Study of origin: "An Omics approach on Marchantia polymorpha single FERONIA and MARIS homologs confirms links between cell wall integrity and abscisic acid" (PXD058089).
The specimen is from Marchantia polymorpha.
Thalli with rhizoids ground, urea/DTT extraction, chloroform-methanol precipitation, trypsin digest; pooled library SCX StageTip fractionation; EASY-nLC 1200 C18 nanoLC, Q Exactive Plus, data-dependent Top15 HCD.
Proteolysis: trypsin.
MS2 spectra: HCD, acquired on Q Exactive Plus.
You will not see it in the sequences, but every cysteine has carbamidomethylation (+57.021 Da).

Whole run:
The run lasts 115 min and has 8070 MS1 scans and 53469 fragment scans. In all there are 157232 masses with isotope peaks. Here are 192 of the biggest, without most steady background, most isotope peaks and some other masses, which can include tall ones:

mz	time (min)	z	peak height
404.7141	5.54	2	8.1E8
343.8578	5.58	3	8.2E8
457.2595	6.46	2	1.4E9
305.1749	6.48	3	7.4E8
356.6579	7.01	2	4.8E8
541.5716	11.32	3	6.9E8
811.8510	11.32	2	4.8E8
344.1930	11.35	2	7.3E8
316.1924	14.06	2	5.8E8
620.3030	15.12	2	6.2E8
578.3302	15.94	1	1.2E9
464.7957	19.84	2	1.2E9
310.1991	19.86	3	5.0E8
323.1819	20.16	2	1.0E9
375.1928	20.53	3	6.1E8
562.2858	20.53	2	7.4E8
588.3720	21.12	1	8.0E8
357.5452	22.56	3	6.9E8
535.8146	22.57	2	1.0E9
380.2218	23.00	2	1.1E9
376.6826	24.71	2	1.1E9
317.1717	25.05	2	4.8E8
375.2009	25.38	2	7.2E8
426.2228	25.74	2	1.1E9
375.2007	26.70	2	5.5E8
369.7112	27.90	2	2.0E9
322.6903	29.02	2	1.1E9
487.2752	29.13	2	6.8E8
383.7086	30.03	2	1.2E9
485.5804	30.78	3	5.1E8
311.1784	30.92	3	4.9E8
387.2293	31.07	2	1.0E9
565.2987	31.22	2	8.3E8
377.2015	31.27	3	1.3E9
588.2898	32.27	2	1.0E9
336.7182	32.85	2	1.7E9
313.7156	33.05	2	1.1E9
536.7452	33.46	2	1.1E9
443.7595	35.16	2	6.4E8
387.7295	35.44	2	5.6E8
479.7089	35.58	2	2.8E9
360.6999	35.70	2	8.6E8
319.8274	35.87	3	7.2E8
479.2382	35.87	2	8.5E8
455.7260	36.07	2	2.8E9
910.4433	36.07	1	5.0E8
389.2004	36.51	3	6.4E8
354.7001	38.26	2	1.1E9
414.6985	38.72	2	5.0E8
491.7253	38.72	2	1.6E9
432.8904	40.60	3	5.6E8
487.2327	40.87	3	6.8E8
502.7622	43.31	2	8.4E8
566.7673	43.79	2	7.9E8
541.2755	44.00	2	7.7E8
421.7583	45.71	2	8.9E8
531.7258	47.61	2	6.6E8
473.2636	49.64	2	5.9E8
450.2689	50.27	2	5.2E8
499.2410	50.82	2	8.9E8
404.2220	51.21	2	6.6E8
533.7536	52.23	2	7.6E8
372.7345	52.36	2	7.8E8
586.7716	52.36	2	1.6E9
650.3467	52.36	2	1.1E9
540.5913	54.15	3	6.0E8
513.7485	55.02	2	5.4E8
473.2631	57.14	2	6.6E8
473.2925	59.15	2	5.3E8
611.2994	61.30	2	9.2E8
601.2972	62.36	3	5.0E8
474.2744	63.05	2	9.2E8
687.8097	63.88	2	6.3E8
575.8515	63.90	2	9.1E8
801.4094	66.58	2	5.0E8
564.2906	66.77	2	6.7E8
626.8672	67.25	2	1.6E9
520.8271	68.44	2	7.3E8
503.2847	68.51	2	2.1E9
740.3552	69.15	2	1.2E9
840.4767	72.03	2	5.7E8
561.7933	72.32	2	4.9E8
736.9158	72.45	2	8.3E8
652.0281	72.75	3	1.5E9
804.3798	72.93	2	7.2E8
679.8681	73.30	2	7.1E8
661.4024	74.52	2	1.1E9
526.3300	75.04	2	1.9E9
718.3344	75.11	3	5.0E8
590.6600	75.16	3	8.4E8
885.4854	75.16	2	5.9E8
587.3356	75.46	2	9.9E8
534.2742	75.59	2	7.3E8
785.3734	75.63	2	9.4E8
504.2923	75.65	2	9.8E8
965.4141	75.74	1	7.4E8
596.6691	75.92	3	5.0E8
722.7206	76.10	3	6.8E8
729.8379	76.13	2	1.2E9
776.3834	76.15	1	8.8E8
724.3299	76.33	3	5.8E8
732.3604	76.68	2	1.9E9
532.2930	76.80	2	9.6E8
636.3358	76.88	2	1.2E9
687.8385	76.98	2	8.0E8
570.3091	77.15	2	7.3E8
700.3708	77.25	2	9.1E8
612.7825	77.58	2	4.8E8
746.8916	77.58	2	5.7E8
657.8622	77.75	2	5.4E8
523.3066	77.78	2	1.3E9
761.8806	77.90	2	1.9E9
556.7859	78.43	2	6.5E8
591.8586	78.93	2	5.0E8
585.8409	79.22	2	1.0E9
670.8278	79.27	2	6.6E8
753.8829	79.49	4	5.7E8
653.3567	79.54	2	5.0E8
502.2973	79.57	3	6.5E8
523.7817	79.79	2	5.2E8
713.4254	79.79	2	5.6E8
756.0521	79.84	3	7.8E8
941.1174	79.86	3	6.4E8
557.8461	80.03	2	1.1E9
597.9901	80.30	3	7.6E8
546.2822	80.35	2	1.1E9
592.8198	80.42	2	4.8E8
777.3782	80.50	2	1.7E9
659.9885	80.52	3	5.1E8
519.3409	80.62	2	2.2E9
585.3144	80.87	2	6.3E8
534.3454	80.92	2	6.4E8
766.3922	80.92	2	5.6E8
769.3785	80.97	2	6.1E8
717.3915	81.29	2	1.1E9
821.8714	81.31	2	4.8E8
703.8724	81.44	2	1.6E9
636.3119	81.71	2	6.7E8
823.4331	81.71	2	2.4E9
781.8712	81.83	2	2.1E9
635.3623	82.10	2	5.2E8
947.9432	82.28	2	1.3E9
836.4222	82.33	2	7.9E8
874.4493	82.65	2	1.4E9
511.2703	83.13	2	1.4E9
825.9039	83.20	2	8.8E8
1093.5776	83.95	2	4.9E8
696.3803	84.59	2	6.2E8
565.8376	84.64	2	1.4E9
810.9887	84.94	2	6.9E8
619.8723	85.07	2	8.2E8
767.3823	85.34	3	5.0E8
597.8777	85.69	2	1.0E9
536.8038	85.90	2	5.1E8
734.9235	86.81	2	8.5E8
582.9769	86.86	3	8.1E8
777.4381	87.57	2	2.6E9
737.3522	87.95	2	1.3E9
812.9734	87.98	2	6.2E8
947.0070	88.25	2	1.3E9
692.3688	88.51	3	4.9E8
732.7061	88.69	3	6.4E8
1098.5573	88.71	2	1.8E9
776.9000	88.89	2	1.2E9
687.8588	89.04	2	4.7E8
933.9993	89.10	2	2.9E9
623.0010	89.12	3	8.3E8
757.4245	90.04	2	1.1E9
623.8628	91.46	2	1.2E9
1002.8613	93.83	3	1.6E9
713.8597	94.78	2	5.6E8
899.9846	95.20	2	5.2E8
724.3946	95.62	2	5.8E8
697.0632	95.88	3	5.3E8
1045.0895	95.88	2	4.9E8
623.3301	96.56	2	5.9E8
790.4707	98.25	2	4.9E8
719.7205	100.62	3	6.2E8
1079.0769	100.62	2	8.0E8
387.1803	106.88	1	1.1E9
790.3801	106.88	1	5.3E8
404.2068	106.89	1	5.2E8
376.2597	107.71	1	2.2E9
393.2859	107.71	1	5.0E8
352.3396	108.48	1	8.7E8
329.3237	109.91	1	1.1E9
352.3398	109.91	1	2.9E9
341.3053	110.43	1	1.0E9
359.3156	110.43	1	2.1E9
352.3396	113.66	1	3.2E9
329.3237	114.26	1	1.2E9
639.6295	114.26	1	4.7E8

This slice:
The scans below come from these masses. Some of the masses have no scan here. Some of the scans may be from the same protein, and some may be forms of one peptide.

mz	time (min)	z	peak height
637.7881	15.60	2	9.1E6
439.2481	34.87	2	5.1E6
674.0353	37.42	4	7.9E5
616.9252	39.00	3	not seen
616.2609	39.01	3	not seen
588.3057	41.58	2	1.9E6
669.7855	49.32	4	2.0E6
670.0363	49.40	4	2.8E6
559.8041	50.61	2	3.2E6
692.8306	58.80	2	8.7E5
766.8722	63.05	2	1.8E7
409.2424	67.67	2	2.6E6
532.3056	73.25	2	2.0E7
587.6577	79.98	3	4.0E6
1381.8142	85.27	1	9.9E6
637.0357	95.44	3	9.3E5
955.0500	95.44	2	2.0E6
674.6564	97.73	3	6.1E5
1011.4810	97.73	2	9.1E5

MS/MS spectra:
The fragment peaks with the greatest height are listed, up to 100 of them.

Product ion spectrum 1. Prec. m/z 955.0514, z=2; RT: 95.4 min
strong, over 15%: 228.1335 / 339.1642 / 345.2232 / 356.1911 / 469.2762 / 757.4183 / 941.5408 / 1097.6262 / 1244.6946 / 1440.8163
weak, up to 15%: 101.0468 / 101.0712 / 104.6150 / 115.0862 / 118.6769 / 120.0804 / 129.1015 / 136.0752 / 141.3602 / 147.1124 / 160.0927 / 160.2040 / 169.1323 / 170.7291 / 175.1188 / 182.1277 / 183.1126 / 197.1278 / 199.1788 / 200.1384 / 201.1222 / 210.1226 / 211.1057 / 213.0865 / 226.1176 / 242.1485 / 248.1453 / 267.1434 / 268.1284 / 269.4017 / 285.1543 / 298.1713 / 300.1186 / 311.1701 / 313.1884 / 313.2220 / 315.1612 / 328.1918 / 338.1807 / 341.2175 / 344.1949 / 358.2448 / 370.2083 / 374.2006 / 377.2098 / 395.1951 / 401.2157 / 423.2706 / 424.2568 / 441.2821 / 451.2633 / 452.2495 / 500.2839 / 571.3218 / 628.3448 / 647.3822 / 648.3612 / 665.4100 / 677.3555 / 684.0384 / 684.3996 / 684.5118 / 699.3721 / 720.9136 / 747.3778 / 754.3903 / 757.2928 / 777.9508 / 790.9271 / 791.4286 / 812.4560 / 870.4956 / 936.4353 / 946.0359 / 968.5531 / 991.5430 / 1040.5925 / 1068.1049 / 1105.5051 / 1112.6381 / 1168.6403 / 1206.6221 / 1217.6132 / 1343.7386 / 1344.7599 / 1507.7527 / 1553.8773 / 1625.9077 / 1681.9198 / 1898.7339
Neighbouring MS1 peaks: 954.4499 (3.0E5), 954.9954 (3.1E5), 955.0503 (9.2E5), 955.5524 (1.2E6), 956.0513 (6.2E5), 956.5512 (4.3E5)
Labelled peaks:
101.0712,a1
120.0804,imm(F)
169.1323,internal PV-CO
175.1188,y1
183.1126,internal TV-H2O
197.1278,internal PV
200.1384,a2
201.1222,internal TV
210.1226,b2-H2O
211.1057,b2-NH3
228.1335,b2
242.1485,internal GAL
267.1434,b3-H2O
268.1284,b3-NH3
285.1543,b3
338.1807,b4-H2O
339.1642,b4-NH3
341.2175,internal VGAL
344.1949,internal PVF
345.2232,y3
356.1911,b4
401.2157,internal PVFG
441.2821,a5
451.2633,b5-H2O
452.2495,b5-NH3
469.2762,b5
500.2839,internal PVFGV
571.3218,internal PVFGVA
647.3822,b7-H2O
648.3612,b7-NH3
720.9136,y14++
757.4183,y7
812.4560,b8
870.4956,y8
941.5408,y9
946.0359,precursor-H2O++
968.5531,b10
1097.6262,y11
1244.6946,y12
1440.8163,y14
Proposed peptides:
#1 QVGALPVFGVAIPTVDGIR: almost certain
From: Tyrosine specific protein phosphatases domain-containing protein (Mp_3g04400, A0AAF6AXD3)

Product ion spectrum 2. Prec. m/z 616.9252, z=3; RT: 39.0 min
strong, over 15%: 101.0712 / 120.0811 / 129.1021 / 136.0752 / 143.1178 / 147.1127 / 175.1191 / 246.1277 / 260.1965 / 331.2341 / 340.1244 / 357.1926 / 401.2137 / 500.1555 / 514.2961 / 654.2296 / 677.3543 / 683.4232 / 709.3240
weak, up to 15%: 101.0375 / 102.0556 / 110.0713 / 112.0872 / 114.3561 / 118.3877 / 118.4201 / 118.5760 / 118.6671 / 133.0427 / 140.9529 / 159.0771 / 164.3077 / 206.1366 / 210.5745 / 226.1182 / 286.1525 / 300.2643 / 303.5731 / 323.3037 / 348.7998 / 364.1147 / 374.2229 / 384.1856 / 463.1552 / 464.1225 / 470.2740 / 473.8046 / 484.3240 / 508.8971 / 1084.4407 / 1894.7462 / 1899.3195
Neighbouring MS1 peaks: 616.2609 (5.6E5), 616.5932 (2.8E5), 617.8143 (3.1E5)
Labelled peaks:
101.0712,imm(Q)
102.0556,imm(E)
110.0713,imm(H)
112.0872,imm(R-NH3)
133.0427,imm(C(cam))
136.0752,imm(Y)
175.1191,y1
286.1525,y2-H2O
340.1244,b3
384.1856,y3-NH3
401.2137,y3
500.1555,b4
514.2961,y4
654.2296,b6
677.3543,y5
Proposed peptides:
#1 SDHCPGCQNNYLPER via the M+2 peak: highly likely
From: Tyrosine specific protein phosphatases domain-containing protein (Mp_3g04400, A0AAF6AXD3)

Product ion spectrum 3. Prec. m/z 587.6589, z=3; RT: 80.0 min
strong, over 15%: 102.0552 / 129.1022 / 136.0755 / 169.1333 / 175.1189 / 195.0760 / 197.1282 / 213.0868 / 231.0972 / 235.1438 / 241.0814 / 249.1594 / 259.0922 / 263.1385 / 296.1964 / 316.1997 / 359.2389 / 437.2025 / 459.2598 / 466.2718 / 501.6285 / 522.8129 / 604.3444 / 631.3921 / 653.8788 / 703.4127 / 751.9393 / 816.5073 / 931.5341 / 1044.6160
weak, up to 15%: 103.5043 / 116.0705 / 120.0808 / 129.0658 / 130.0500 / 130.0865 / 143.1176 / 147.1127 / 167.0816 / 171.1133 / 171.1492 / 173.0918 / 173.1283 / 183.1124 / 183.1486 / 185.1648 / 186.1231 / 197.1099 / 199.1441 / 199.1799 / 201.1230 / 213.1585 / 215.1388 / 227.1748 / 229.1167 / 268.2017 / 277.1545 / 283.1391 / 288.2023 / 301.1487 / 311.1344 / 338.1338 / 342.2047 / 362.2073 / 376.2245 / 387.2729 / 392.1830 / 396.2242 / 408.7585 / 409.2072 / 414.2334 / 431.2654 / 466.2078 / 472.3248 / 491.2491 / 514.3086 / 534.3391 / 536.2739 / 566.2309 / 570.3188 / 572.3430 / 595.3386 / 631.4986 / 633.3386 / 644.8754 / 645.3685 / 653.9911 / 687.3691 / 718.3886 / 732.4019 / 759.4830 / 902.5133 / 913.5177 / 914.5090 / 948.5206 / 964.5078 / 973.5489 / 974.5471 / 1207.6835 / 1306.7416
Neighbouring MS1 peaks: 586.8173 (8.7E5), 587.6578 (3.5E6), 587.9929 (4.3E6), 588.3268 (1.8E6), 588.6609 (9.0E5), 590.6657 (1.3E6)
Labelled peaks:
102.0552,a1
120.0808,imm(F)
136.0755,imm(Y)
169.1333,internal PV-CO
171.1492,internal VV-CO
175.1189,y1
185.1648,internal VL-CO
186.1231,internal GK
197.1282,internal PV
199.1441,internal VV
201.1230,internal IN(deam)-CO
213.1585,internal VL
229.1167,internal IN(deam)
231.0972,a2
235.1438,internal VY-CO
241.0814,b2-H2O
249.1594,internal YI-CO
259.0922,b2
263.1385,internal VY
277.1545,internal YI
288.2023,y2
296.1964,internal PVV
301.1487,internal N(deam)GK
316.1997,y5++
338.1338,b3-H2O
362.2073,internal VVY
376.2245,internal VYI
387.2729,y3
392.1830,internal YIN(deam)
408.7585,y7++
414.2334,internal IN(deam)GK
437.2025,b4-H2O
459.2598,internal PVVY
466.2718,y8++
491.2491,internal VYIN(deam)
501.6285,y13+++
522.8129,y9++
534.3391,y4
536.2739,b5-H2O
572.3430,internal PVVYI
604.3444,y10++
631.3921,y5
645.3685,y11-NH3++
653.8788,y11++
687.3691,internal PVVYIN(deam)
703.4127,y12++
751.9393,y13++
759.4830,y6
816.5073,y7
914.5090,y8-NH3
931.5341,y8
1044.6160,y9
1207.6835,y10
1306.7416,y11
Proposed peptides:
#1 EEPVVYIN(deam)GKPFVLR: almost certain
From: Tyrosine specific protein phosphatases domain-containing protein (Mp_3g04400, A0AAF6AXD3)

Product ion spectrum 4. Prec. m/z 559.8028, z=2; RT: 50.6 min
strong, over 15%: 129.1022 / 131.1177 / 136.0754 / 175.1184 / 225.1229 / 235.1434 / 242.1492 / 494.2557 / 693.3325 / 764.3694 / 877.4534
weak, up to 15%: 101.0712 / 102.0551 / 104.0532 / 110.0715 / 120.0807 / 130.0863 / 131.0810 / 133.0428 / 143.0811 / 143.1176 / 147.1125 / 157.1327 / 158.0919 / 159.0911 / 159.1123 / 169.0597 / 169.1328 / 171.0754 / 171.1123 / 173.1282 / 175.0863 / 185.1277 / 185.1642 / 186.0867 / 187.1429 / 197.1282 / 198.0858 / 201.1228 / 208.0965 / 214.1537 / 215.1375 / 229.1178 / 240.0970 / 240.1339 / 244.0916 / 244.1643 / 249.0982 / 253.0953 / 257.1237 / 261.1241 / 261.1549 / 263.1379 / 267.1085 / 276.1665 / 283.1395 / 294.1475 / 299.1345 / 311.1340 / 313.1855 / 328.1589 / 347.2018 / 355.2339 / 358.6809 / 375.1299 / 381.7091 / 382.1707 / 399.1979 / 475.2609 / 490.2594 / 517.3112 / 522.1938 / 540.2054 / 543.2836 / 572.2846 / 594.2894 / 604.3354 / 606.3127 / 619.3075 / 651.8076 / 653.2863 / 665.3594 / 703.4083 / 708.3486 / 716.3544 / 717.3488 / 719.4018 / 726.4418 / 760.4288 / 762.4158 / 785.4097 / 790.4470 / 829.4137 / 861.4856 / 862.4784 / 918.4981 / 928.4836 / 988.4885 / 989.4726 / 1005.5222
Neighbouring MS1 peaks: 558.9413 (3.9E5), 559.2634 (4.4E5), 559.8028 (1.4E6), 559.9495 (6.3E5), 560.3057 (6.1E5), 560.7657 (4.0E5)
Labelled peaks:
101.0712,imm(Q)
104.0532,imm(M)
157.1327,internal LA-CO
158.0919,y1-NH3
175.1184,y1
185.1277,internal LA
214.1537,a2
225.1229,b2-NH3
242.1492,b2
276.1665,y2
313.1855,internal QLA
347.2018,y3
355.2339,b3
475.2609,y4
494.2557,y9-H2O++
693.3325,y6
764.3694,y7
877.4534,y8
988.4885,y9-NH3
Proposed peptides:
#1 LQLASMQATR: almost certain
From: Squalene synthase (Mp_4g01910, A0AAF6B5C3)

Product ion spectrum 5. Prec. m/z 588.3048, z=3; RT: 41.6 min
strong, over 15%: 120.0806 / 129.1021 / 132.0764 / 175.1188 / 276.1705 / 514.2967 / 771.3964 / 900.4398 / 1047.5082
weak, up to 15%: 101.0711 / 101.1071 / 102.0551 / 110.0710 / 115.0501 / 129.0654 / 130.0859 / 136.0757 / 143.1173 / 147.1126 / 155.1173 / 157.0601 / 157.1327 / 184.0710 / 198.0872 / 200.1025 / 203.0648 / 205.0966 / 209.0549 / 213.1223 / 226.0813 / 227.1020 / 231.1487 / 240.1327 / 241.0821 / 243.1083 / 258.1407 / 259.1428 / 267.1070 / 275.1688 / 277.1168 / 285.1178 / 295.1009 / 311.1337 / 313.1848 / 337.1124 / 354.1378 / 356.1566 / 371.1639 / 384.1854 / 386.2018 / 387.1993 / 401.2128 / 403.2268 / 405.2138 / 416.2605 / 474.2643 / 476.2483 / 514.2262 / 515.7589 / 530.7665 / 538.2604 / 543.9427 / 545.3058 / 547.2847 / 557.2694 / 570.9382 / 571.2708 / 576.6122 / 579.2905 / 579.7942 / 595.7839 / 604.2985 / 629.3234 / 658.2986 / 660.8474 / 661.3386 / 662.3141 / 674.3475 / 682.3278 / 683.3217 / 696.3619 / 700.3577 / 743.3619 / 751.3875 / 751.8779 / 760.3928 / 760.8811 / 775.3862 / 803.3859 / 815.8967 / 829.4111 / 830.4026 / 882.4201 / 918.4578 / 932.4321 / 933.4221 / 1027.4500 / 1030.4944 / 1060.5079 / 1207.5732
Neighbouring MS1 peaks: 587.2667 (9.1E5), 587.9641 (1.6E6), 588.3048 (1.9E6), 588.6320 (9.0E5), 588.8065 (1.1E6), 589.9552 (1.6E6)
Labelled peaks:
101.0711,imm(Q)
101.1071,imm(K)
102.0551,imm(E)
120.0806,imm(F)
129.1021,y1-H2O
130.0859,y1-NH3
147.1126,y1
226.0813,b2-NH3
243.1083,b2
258.1407,y2-NH3
275.1688,y2
313.1848,internal QAL
354.1378,b3-NH3
371.1639,b3
386.2018,y3-NH3
387.1993,internal FKE-H2O
403.2268,y3
405.2138,internal FKE
474.2643,y4
530.7665,y9++
538.2604,b5-NH3
545.3058,y5
595.7839,y10-NH3++
604.2985,y10++
660.8474,y11++
674.3475,y6
696.3619,y12++
751.3875,y13-H2O++
751.8779,y13-NH3++
760.3928,y13++
803.3859,y7
815.8967,y14-NH3++
932.4321,y8
1060.5079,y9
1207.5732,y10
Proposed peptides:
#1 NQQALFKEEEAAQQK via the M+1 peak: highly likely
From: C2H2-type domain-containing protein (AXG93_2035s1720, A0A176VPE9)

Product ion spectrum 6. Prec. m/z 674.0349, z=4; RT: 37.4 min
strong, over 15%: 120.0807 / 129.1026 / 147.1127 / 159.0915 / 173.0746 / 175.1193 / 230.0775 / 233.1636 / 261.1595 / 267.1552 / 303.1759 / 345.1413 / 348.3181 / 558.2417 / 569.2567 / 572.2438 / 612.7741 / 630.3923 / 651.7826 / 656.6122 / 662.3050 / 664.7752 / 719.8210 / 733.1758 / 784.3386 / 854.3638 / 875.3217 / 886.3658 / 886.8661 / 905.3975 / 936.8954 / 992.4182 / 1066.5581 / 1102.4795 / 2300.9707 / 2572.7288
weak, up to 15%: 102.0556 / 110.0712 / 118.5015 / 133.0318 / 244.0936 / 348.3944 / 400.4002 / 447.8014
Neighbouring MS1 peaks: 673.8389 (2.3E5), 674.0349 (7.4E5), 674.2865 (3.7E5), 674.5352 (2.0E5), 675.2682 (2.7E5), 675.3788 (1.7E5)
Labelled peaks:
102.0556,imm(E)
110.0712,imm(H)
120.0807,imm(F)
175.1193,y1
230.0775,internal ND
233.1636,a2
244.0936,internal DQ
261.1595,b2
303.1759,y2
345.1413,internal DQT
569.2567,y9++
572.2438,y14+++
612.7741,y10++
662.3050,y11++
719.8210,y12++
784.3386,y13++
854.3638,y7-H2O
886.3658,y15++
886.8661,y15++ iso1
936.8954,y16++
992.4182,y17-NH3++
Proposed peptides:
#1 IFNDSDQTGM(ox)EDVSHQTTHDDQR via the M+1 peak: highly likely
From: C2H2-type domain-containing protein (AXG93_2035s1720, A0A176VPE9)

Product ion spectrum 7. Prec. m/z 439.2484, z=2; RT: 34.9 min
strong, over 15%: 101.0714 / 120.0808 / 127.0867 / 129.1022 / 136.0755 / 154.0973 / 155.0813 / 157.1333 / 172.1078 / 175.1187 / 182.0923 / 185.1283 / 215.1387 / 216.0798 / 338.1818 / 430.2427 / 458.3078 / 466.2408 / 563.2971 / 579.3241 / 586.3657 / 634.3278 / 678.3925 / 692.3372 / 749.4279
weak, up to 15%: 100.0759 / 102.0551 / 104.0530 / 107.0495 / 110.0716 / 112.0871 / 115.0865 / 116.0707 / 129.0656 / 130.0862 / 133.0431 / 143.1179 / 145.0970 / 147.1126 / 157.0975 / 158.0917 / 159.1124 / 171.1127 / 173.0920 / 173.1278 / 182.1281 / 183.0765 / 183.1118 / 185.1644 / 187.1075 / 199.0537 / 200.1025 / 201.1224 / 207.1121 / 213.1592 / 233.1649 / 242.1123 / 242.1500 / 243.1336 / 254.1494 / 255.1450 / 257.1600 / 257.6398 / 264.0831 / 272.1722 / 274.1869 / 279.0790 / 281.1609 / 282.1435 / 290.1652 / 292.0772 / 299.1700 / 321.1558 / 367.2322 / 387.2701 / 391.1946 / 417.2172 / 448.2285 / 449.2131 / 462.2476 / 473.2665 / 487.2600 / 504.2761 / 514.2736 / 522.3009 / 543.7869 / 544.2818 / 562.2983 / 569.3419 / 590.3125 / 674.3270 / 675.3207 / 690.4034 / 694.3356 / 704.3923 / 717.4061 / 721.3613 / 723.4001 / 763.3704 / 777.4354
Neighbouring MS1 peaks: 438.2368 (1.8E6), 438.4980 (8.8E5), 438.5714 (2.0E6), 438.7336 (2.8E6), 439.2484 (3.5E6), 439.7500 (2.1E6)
Labelled peaks:
101.0714,a1
112.0871,imm(R-NH3)
136.0755,imm(Y)
143.1179,internal AV-CO
158.0917,y1-NH3
171.1127,internal AV
172.1078,a2
175.1187,y1
182.0923,b2-H2O
183.0765,b2-NH3
185.1644,internal VL-CO
200.1025,b2
213.1592,internal VL
242.1500,internal LQ
281.1609,b3-H2O
282.1435,b3-NH3
290.1652,y4++
299.1700,b3
321.1558,y2-NH3
338.1818,y2
430.2427,precursor-H2O++
448.2285,y3-H2O
449.2131,y3-NH3
466.2408,y3
522.3009,b5-H2O
562.2983,y4-NH3
579.3241,y4
678.3925,y5
749.4279,y6
Proposed peptides:
#1 QAVLQYR: almost certain
From: Tyrosine specific protein phosphatases domain-containing protein (Mp_3g04400, A0AAF6AXD3)

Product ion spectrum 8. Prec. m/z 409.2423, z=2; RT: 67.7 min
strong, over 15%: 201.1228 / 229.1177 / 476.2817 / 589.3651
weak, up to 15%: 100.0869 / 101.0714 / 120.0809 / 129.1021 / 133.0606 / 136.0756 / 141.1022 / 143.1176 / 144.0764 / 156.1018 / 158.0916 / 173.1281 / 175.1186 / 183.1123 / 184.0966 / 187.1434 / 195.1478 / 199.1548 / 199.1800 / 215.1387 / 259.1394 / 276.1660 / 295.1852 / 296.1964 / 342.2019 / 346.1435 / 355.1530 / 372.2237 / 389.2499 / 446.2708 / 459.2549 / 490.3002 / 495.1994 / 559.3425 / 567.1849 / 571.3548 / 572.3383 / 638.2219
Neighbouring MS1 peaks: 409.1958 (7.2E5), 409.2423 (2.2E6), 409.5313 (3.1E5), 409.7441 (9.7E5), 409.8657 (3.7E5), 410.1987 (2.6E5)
Labelled peaks:
158.0916,y1-NH3
175.1186,y1
187.1434,internal LT-CO
201.1228,a2
215.1387,internal LT
229.1177,b2
259.1394,y2-NH3
276.1660,y2
295.1852,y5++
342.2019,b3
372.2237,y3-NH3
389.2499,y3
459.2549,y4-NH3
476.2817,y4
571.3548,y5-H2O
572.3383,y5-NH3
589.3651,y5
Proposed peptides:
#1 DILSLTR: almost certain
From: Tyrosine specific protein phosphatases domain-containing protein (Mp_3g04400, A0AAF6AXD3)

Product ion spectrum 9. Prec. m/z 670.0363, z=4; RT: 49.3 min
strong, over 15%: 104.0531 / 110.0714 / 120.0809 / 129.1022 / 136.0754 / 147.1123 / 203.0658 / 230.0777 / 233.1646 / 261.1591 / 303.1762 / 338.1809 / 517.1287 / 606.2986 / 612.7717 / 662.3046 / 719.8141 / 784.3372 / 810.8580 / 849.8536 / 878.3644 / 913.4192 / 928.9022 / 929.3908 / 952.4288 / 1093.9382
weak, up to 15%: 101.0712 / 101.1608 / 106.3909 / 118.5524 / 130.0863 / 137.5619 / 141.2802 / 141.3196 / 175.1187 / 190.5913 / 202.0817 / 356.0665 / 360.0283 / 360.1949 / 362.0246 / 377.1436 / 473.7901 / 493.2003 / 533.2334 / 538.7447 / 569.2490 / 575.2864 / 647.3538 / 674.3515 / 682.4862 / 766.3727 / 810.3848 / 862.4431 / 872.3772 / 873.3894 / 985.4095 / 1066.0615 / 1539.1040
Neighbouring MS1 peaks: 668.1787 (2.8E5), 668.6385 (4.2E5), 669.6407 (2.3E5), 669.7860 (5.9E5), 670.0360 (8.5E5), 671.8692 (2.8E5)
Labelled peaks:
101.0712,imm(Q)
104.0531,imm(M)
110.0714,imm(H)
120.0809,imm(F)
175.1187,y1
202.0817,internal ND-CO
203.0658,internal DS
230.0777,internal ND
233.1646,a2
261.1591,b2
303.1762,y2
377.1436,internal FND
533.2334,y4
569.2490,y9++
612.7717,y10++
662.3046,y11++
719.8141,y12++
784.3372,y13++
849.8536,y14++
872.3772,y7
878.3644,y15++
928.9022,y16++
1093.9382,y19++
Proposed peptides:
#1 IFNDSDQTGMEDVSHQTTHDDQR via the M+1 peak: almost certain
From: C2H2-type domain-containing protein (AXG93_2035s1720, A0A176VPE9)

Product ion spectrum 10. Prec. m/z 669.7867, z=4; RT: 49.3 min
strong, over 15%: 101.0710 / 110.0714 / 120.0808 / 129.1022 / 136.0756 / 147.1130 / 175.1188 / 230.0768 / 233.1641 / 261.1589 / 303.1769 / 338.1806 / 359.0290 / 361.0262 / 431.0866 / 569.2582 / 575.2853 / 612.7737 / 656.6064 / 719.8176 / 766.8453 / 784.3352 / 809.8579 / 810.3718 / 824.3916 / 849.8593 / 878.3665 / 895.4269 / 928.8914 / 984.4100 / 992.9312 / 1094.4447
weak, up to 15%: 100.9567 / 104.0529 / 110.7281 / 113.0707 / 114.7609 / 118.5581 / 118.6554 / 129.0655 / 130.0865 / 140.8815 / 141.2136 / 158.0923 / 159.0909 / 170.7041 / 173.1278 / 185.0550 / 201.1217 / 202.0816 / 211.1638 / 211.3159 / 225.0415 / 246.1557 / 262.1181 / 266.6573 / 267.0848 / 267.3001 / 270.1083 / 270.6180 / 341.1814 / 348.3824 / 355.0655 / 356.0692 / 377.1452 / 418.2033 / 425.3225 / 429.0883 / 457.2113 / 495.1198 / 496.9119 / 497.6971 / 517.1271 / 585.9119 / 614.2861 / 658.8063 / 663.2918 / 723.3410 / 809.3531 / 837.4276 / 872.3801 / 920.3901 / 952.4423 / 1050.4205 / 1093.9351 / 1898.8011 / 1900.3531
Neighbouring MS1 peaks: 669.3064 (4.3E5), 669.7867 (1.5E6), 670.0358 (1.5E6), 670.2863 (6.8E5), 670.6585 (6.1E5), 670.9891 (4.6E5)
Labelled peaks:
101.0710,imm(Q)
104.0529,imm(M)
110.0714,imm(H)
120.0808,imm(F)
158.0923,y1-NH3
175.1188,y1
202.0816,internal ND-CO
230.0768,internal ND
233.1641,a2
261.1589,b2
262.1181,internal FN
303.1769,y2
377.1452,internal FND
418.2033,y3
569.2582,y9++
585.9119,y15+++
612.7737,y10++
719.8176,y12++
784.3352,y13++
849.8593,y14++
872.3801,y7
878.3665,y15++
920.3901,y16-NH3++
928.8914,y16++
984.4100,y17-NH3++
992.9312,y17++
1050.4205,y18++
1093.9351,y19++
1094.4447,y19++ iso1
Proposed peptides:
#1 IFNDSDQTGMEDVSHQTTHDDQR: almost certain
From: C2H2-type domain-containing protein (AXG93_2035s1720, A0A176VPE9)

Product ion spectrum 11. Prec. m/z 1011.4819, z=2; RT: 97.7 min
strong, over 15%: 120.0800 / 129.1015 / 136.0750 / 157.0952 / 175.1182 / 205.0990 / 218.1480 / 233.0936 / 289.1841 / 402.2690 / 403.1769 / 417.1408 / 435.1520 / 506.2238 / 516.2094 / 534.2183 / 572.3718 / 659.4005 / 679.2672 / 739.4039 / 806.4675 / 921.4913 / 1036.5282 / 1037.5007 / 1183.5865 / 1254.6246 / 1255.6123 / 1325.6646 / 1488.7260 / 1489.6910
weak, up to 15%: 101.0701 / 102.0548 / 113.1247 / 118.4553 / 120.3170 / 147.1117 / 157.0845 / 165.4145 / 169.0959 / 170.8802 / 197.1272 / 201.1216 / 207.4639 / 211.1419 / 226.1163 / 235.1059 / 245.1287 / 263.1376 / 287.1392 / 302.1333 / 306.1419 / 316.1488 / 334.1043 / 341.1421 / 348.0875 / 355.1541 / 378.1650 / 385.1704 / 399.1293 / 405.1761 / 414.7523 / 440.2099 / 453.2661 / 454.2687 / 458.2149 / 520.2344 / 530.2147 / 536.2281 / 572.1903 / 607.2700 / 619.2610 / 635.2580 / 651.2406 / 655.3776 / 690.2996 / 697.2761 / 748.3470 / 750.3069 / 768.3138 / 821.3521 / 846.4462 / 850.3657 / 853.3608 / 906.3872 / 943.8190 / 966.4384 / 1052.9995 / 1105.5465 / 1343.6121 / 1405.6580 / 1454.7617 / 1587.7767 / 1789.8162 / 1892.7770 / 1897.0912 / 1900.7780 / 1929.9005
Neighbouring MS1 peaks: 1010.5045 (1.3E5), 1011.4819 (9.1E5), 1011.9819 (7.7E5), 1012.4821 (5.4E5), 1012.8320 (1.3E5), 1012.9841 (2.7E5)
Labelled peaks:
120.0800,imm(F)
129.1015,y1-H2O
136.0750,imm(Y)
147.1117,y1
201.1216,y2-NH3
205.0990,a2
218.1480,y2
233.0936,b2
235.1059,internal YA
263.1376,internal VY
289.1841,y3
302.1333,internal SDV
306.1419,internal YAA
334.1043,internal MSD
378.1650,internal DVY
402.2690,y4
405.1761,internal AAFD
417.1408,b4-H2O
435.1520,b4
506.2238,a5
516.2094,b5-H2O
534.2183,b5
572.3718,y6
659.4005,y7
679.2672,b6-H2O
697.2761,b6
750.3069,b7-H2O
768.3138,b7
806.4675,y8
821.3521,b8-H2O
921.4913,y9
1036.5282,y10
1183.5865,y11
1254.6246,y12
1325.6646,y13
1488.7260,y14
1587.7767,y15
Proposed peptides:
#1 TMSDVYAAFDDFSGILAAK: almost certain
From: Squalene synthase (Mp_4g01910, A0AAF6B5C3)

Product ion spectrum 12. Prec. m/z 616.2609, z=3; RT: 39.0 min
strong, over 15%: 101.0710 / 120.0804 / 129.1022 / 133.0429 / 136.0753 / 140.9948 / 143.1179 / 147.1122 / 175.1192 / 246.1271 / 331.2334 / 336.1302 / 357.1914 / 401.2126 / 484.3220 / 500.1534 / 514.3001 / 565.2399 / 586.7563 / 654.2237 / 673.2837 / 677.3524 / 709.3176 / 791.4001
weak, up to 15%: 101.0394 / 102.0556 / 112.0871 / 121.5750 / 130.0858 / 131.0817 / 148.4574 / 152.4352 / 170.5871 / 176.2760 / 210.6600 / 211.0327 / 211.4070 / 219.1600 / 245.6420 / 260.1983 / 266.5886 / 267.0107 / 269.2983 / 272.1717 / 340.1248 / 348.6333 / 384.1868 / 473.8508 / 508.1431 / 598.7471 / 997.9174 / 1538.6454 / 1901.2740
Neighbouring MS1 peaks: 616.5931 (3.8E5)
Labelled peaks:
101.0710,imm(Q)
102.0556,imm(E)
112.0871,imm(R-NH3)
133.0429,imm(C(cam))
136.0753,imm(Y)
175.1192,y1
340.1248,b3
384.1868,y3-NH3
401.2126,y3
500.1534,b4
514.3001,y4
654.2237,b6
677.3524,y5
791.4001,y6
Proposed peptides:
#1 SDHCPGCQNNYLPER: highly likely
From: Tyrosine specific protein phosphatases domain-containing protein (Mp_3g04400, A0AAF6AXD3)

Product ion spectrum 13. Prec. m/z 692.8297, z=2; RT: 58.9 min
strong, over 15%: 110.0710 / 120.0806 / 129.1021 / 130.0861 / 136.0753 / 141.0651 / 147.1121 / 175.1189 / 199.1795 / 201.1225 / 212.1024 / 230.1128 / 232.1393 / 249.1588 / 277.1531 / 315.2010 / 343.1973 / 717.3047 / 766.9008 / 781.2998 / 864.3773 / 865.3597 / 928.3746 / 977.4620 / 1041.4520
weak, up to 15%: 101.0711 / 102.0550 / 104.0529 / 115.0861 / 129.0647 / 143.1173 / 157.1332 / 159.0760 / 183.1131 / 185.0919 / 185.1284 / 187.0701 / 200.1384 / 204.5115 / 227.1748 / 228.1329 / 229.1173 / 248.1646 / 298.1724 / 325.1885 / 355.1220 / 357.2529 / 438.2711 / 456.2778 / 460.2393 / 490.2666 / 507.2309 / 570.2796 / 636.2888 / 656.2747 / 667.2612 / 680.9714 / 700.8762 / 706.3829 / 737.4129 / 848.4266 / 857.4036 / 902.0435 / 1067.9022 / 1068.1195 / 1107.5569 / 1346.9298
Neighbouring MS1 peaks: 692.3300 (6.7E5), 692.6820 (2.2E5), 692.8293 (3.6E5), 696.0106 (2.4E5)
Labelled peaks:
101.0711,imm(Q)
104.0529,imm(M)
120.0806,imm(F)
141.0651,b2-H2O
157.1332,internal AL-CO
159.0760,b2
175.1189,y1
185.1284,internal AL
199.1795,internal LI-CO
212.1024,b3-H2O
227.1748,internal LI
230.1128,b3
232.1393,y2
315.2010,a4
325.1885,b4-H2O
343.1973,b4
438.2711,b5-H2O
456.2778,b5
507.2309,y4
667.2612,y5
717.3047,y6-CH4SO
781.2998,y6
864.3773,y7-CH4SO
928.3746,y7
977.4620,y8-CH4SO
1041.4520,y8
Proposed peptides:
#1 GTALIFNCQM(ox)GR via the M+1 peak: almost certain
From: Tyrosine specific protein phosphatases domain-containing protein (Mp_3g04400, A0AAF6AXD3)

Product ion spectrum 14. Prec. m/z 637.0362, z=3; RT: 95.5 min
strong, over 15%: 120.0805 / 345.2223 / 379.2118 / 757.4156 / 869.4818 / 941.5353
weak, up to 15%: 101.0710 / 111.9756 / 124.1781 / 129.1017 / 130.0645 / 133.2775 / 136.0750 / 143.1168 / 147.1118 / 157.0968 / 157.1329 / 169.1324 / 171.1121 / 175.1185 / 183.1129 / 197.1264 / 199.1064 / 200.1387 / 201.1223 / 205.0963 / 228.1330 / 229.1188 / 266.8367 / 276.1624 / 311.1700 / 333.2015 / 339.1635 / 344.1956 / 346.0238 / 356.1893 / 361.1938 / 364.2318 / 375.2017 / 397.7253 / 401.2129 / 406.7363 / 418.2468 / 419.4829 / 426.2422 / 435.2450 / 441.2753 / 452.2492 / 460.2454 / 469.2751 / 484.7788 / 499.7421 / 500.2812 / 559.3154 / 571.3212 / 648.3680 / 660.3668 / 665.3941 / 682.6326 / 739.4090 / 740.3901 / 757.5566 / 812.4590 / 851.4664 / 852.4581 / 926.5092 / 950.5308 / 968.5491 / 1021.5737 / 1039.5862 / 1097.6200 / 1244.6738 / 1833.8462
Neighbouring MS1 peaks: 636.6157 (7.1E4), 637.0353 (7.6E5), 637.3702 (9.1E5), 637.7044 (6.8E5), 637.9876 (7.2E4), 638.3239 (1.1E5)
The same neutral mass as scan 1, at another charge and at about the same time. Shared peaks include scan 1's b5, b8, b10, y1, y3, y7, y9 and y11.
Labelled peaks:
101.0710,a1
120.0805,imm(F)
129.1017,internal VG-CO
143.1168,internal VA-CO
157.0968,internal VG
169.1324,internal PV-CO
171.1121,internal VA
175.1185,y1
183.1129,internal TV-H2O
197.1264,internal PV
199.1064,internal PT
200.1387,a2
201.1223,internal TV
205.0963,internal FG
228.1330,b2
339.1635,b4-NH3
344.1956,internal PVF
345.2223,y3
356.1893,b4
375.2017,internal FGVA
379.2118,y7++
401.2129,internal PVFG
452.2492,b5-NH3
460.2454,y4
469.2751,b5
500.2812,internal PVFGV
559.3154,y5
571.3212,internal PVFGVA
648.3680,b7-NH3
660.3668,y6
665.3941,b7
739.4090,y7-H2O
740.3901,y7-NH3
757.4156,y7
812.4590,b8
851.4664,b9-H2O
852.4581,b9-NH3
869.4818,b9
941.5353,y9
950.5308,b10-H2O
968.5491,b10
1021.5737,b11-H2O
1039.5862,b11
1097.6200,y11
Proposed peptides:
#1 QVGALPVFGVAIPTVDGIR: almost certain
From: Tyrosine specific protein phosphatases domain-containing protein (Mp_3g04400, A0AAF6AXD3)

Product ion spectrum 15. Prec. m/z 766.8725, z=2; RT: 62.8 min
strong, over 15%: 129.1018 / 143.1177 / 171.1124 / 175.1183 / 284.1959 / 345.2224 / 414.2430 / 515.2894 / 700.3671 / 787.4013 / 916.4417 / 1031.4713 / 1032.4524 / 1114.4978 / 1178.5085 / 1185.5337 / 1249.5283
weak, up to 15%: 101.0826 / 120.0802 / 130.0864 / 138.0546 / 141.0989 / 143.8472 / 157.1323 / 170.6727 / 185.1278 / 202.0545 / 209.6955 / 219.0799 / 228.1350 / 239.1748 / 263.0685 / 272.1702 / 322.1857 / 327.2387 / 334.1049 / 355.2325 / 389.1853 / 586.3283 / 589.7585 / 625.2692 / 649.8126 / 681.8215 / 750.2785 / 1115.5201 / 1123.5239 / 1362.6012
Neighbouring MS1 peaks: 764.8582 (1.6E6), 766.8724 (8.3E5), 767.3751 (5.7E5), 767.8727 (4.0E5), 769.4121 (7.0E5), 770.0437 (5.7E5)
Labelled peaks: nothing assigned
Proposed peptides: no confident match

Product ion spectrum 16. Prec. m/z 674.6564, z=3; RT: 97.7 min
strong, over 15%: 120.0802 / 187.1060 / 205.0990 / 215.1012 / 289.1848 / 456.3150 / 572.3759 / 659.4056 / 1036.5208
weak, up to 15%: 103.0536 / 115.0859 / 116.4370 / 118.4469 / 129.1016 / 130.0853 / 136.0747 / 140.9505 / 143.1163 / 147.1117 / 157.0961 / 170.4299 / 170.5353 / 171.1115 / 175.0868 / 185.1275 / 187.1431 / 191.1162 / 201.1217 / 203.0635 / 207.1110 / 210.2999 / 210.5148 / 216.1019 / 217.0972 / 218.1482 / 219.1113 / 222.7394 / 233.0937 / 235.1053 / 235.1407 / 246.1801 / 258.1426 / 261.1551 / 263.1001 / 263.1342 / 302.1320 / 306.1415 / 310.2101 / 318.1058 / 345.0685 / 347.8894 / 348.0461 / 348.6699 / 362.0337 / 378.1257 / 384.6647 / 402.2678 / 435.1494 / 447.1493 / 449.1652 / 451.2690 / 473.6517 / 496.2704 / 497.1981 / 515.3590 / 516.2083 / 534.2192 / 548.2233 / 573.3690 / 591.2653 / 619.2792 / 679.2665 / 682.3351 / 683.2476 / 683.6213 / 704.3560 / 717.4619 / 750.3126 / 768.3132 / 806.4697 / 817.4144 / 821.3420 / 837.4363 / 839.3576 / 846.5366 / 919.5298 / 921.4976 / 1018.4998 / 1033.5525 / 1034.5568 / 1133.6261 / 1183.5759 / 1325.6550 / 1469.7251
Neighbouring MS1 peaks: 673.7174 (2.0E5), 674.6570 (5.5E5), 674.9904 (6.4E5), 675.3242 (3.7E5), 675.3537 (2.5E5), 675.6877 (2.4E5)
The same neutral mass as scan 11, at another charge and at about the same time. Shared peaks include that scan's y4, y6, y7, y8, y9, y10, y11 and y13.
Labelled peaks:
120.0802,imm(F)
129.1016,y1-H2O
130.0853,y1-NH3
136.0747,imm(Y)
143.1163,internal GI-CO
147.1117,y1
171.1115,internal GI
185.1275,internal LA
187.1060,internal DV-CO
191.1162,internal AF-CO
201.1217,y2-NH3
203.0635,internal SD
205.0990,a2
207.1110,internal YA-CO
215.1012,internal DV
216.1019,internal DV iso1
218.1482,y2
219.1113,internal AF
233.0937,b2
235.1053,internal YA
258.1426,internal SGI
263.1001,internal FD
289.1848,y3
302.1320,internal SDV
306.1415,internal YAA
378.1257,internal FDD
402.2678,y4
435.1494,b4
449.1652,internal AFDD
515.3590,y5
516.2083,b5-H2O
534.2192,b5
572.3759,y6
659.4056,y7
679.2665,b6-H2O
750.3126,b7-H2O
768.3132,b7
806.4697,y8
821.3420,b8-H2O
839.3576,b8
921.4976,y9
1018.4998,y10-H2O
1036.5208,y10
1183.5759,y11
1325.6550,y13
Proposed peptides:
#1 TMSDVYAAFDDFSGILAAK: almost certain
From: Squalene synthase (Mp_4g01910, A0AAF6B5C3)

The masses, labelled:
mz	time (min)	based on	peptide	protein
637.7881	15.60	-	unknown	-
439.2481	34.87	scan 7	QAVLQYR	Tyrosine specific protein phosphatases domain-containing protein (A0AAF6AXD3)
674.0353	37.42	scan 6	IFNDSDQTGM(ox)EDVSHQTTHDDQR via the M+1 peak	C2H2-type domain-containing protein (A0A176VPE9)
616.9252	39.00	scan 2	SDHCPGCQNNYLPER via the M+2 peak	Tyrosine specific protein phosphatases domain-containing protein (A0AAF6AXD3)
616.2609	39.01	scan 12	SDHCPGCQNNYLPER	Tyrosine specific protein phosphatases domain-containing protein (A0AAF6AXD3)
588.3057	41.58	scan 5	NQQALFKEEEAAQQK via the M+1 peak	C2H2-type domain-containing protein (A0A176VPE9)
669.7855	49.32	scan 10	IFNDSDQTGMEDVSHQTTHDDQR	C2H2-type domain-containing protein (A0A176VPE9)
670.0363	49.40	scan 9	IFNDSDQTGMEDVSHQTTHDDQR via the M+1 peak	C2H2-type domain-containing protein (A0A176VPE9)
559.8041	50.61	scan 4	LQLASMQATR	Squalene synthase (A0AAF6B5C3)
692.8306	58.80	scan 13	GTALIFNCQM(ox)GR via the M+1 peak	Tyrosine specific protein phosphatases domain-containing protein (A0AAF6AXD3)
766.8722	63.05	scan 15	unknown	-
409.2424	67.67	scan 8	DILSLTR	Tyrosine specific protein phosphatases domain-containing protein (A0AAF6AXD3)
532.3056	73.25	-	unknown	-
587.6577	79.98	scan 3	EEPVVYIN(deam)GKPFVLR	Tyrosine specific protein phosphatases domain-containing protein (A0AAF6AXD3)
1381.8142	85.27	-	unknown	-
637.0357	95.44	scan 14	QVGALPVFGVAIPTVDGIR	Tyrosine specific protein phosphatases domain-containing protein (A0AAF6AXD3)
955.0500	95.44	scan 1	QVGALPVFGVAIPTVDGIR	Tyrosine specific protein phosphatases domain-containing protein (A0AAF6AXD3)
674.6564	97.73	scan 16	TMSDVYAAFDDFSGILAAK	Squalene synthase (A0AAF6B5C3)
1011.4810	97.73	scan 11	TMSDVYAAFDDFSGILAAK	Squalene synthase (A0AAF6B5C3)

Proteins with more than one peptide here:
- Scans 1, 2, 3, 7, 8, 12, 13 and 14: 6 peptides of Tyrosine specific protein phosphatases domain-containing protein (Mp_3g04400, A0AAF6AXD3). These scans cover residues 50-68, 217-228, 445-459, 508-522, 757-763 and 1153-1159 of its 1267 residues.
- Scans 4, 11 and 16: 2 peptides of Squalene synthase (Mp_4g01910, A0AAF6B5C3). These scans cover residues 20-29 and 327-345 of its 409 residues.
- Scans 5, 6, 9 and 10: 2 peptides of C2H2-type domain-containing protein (AXG93_2035s1720, A0A176VPE9). These scans cover residues 660-674 and 1467-1489 of its 1602 residues.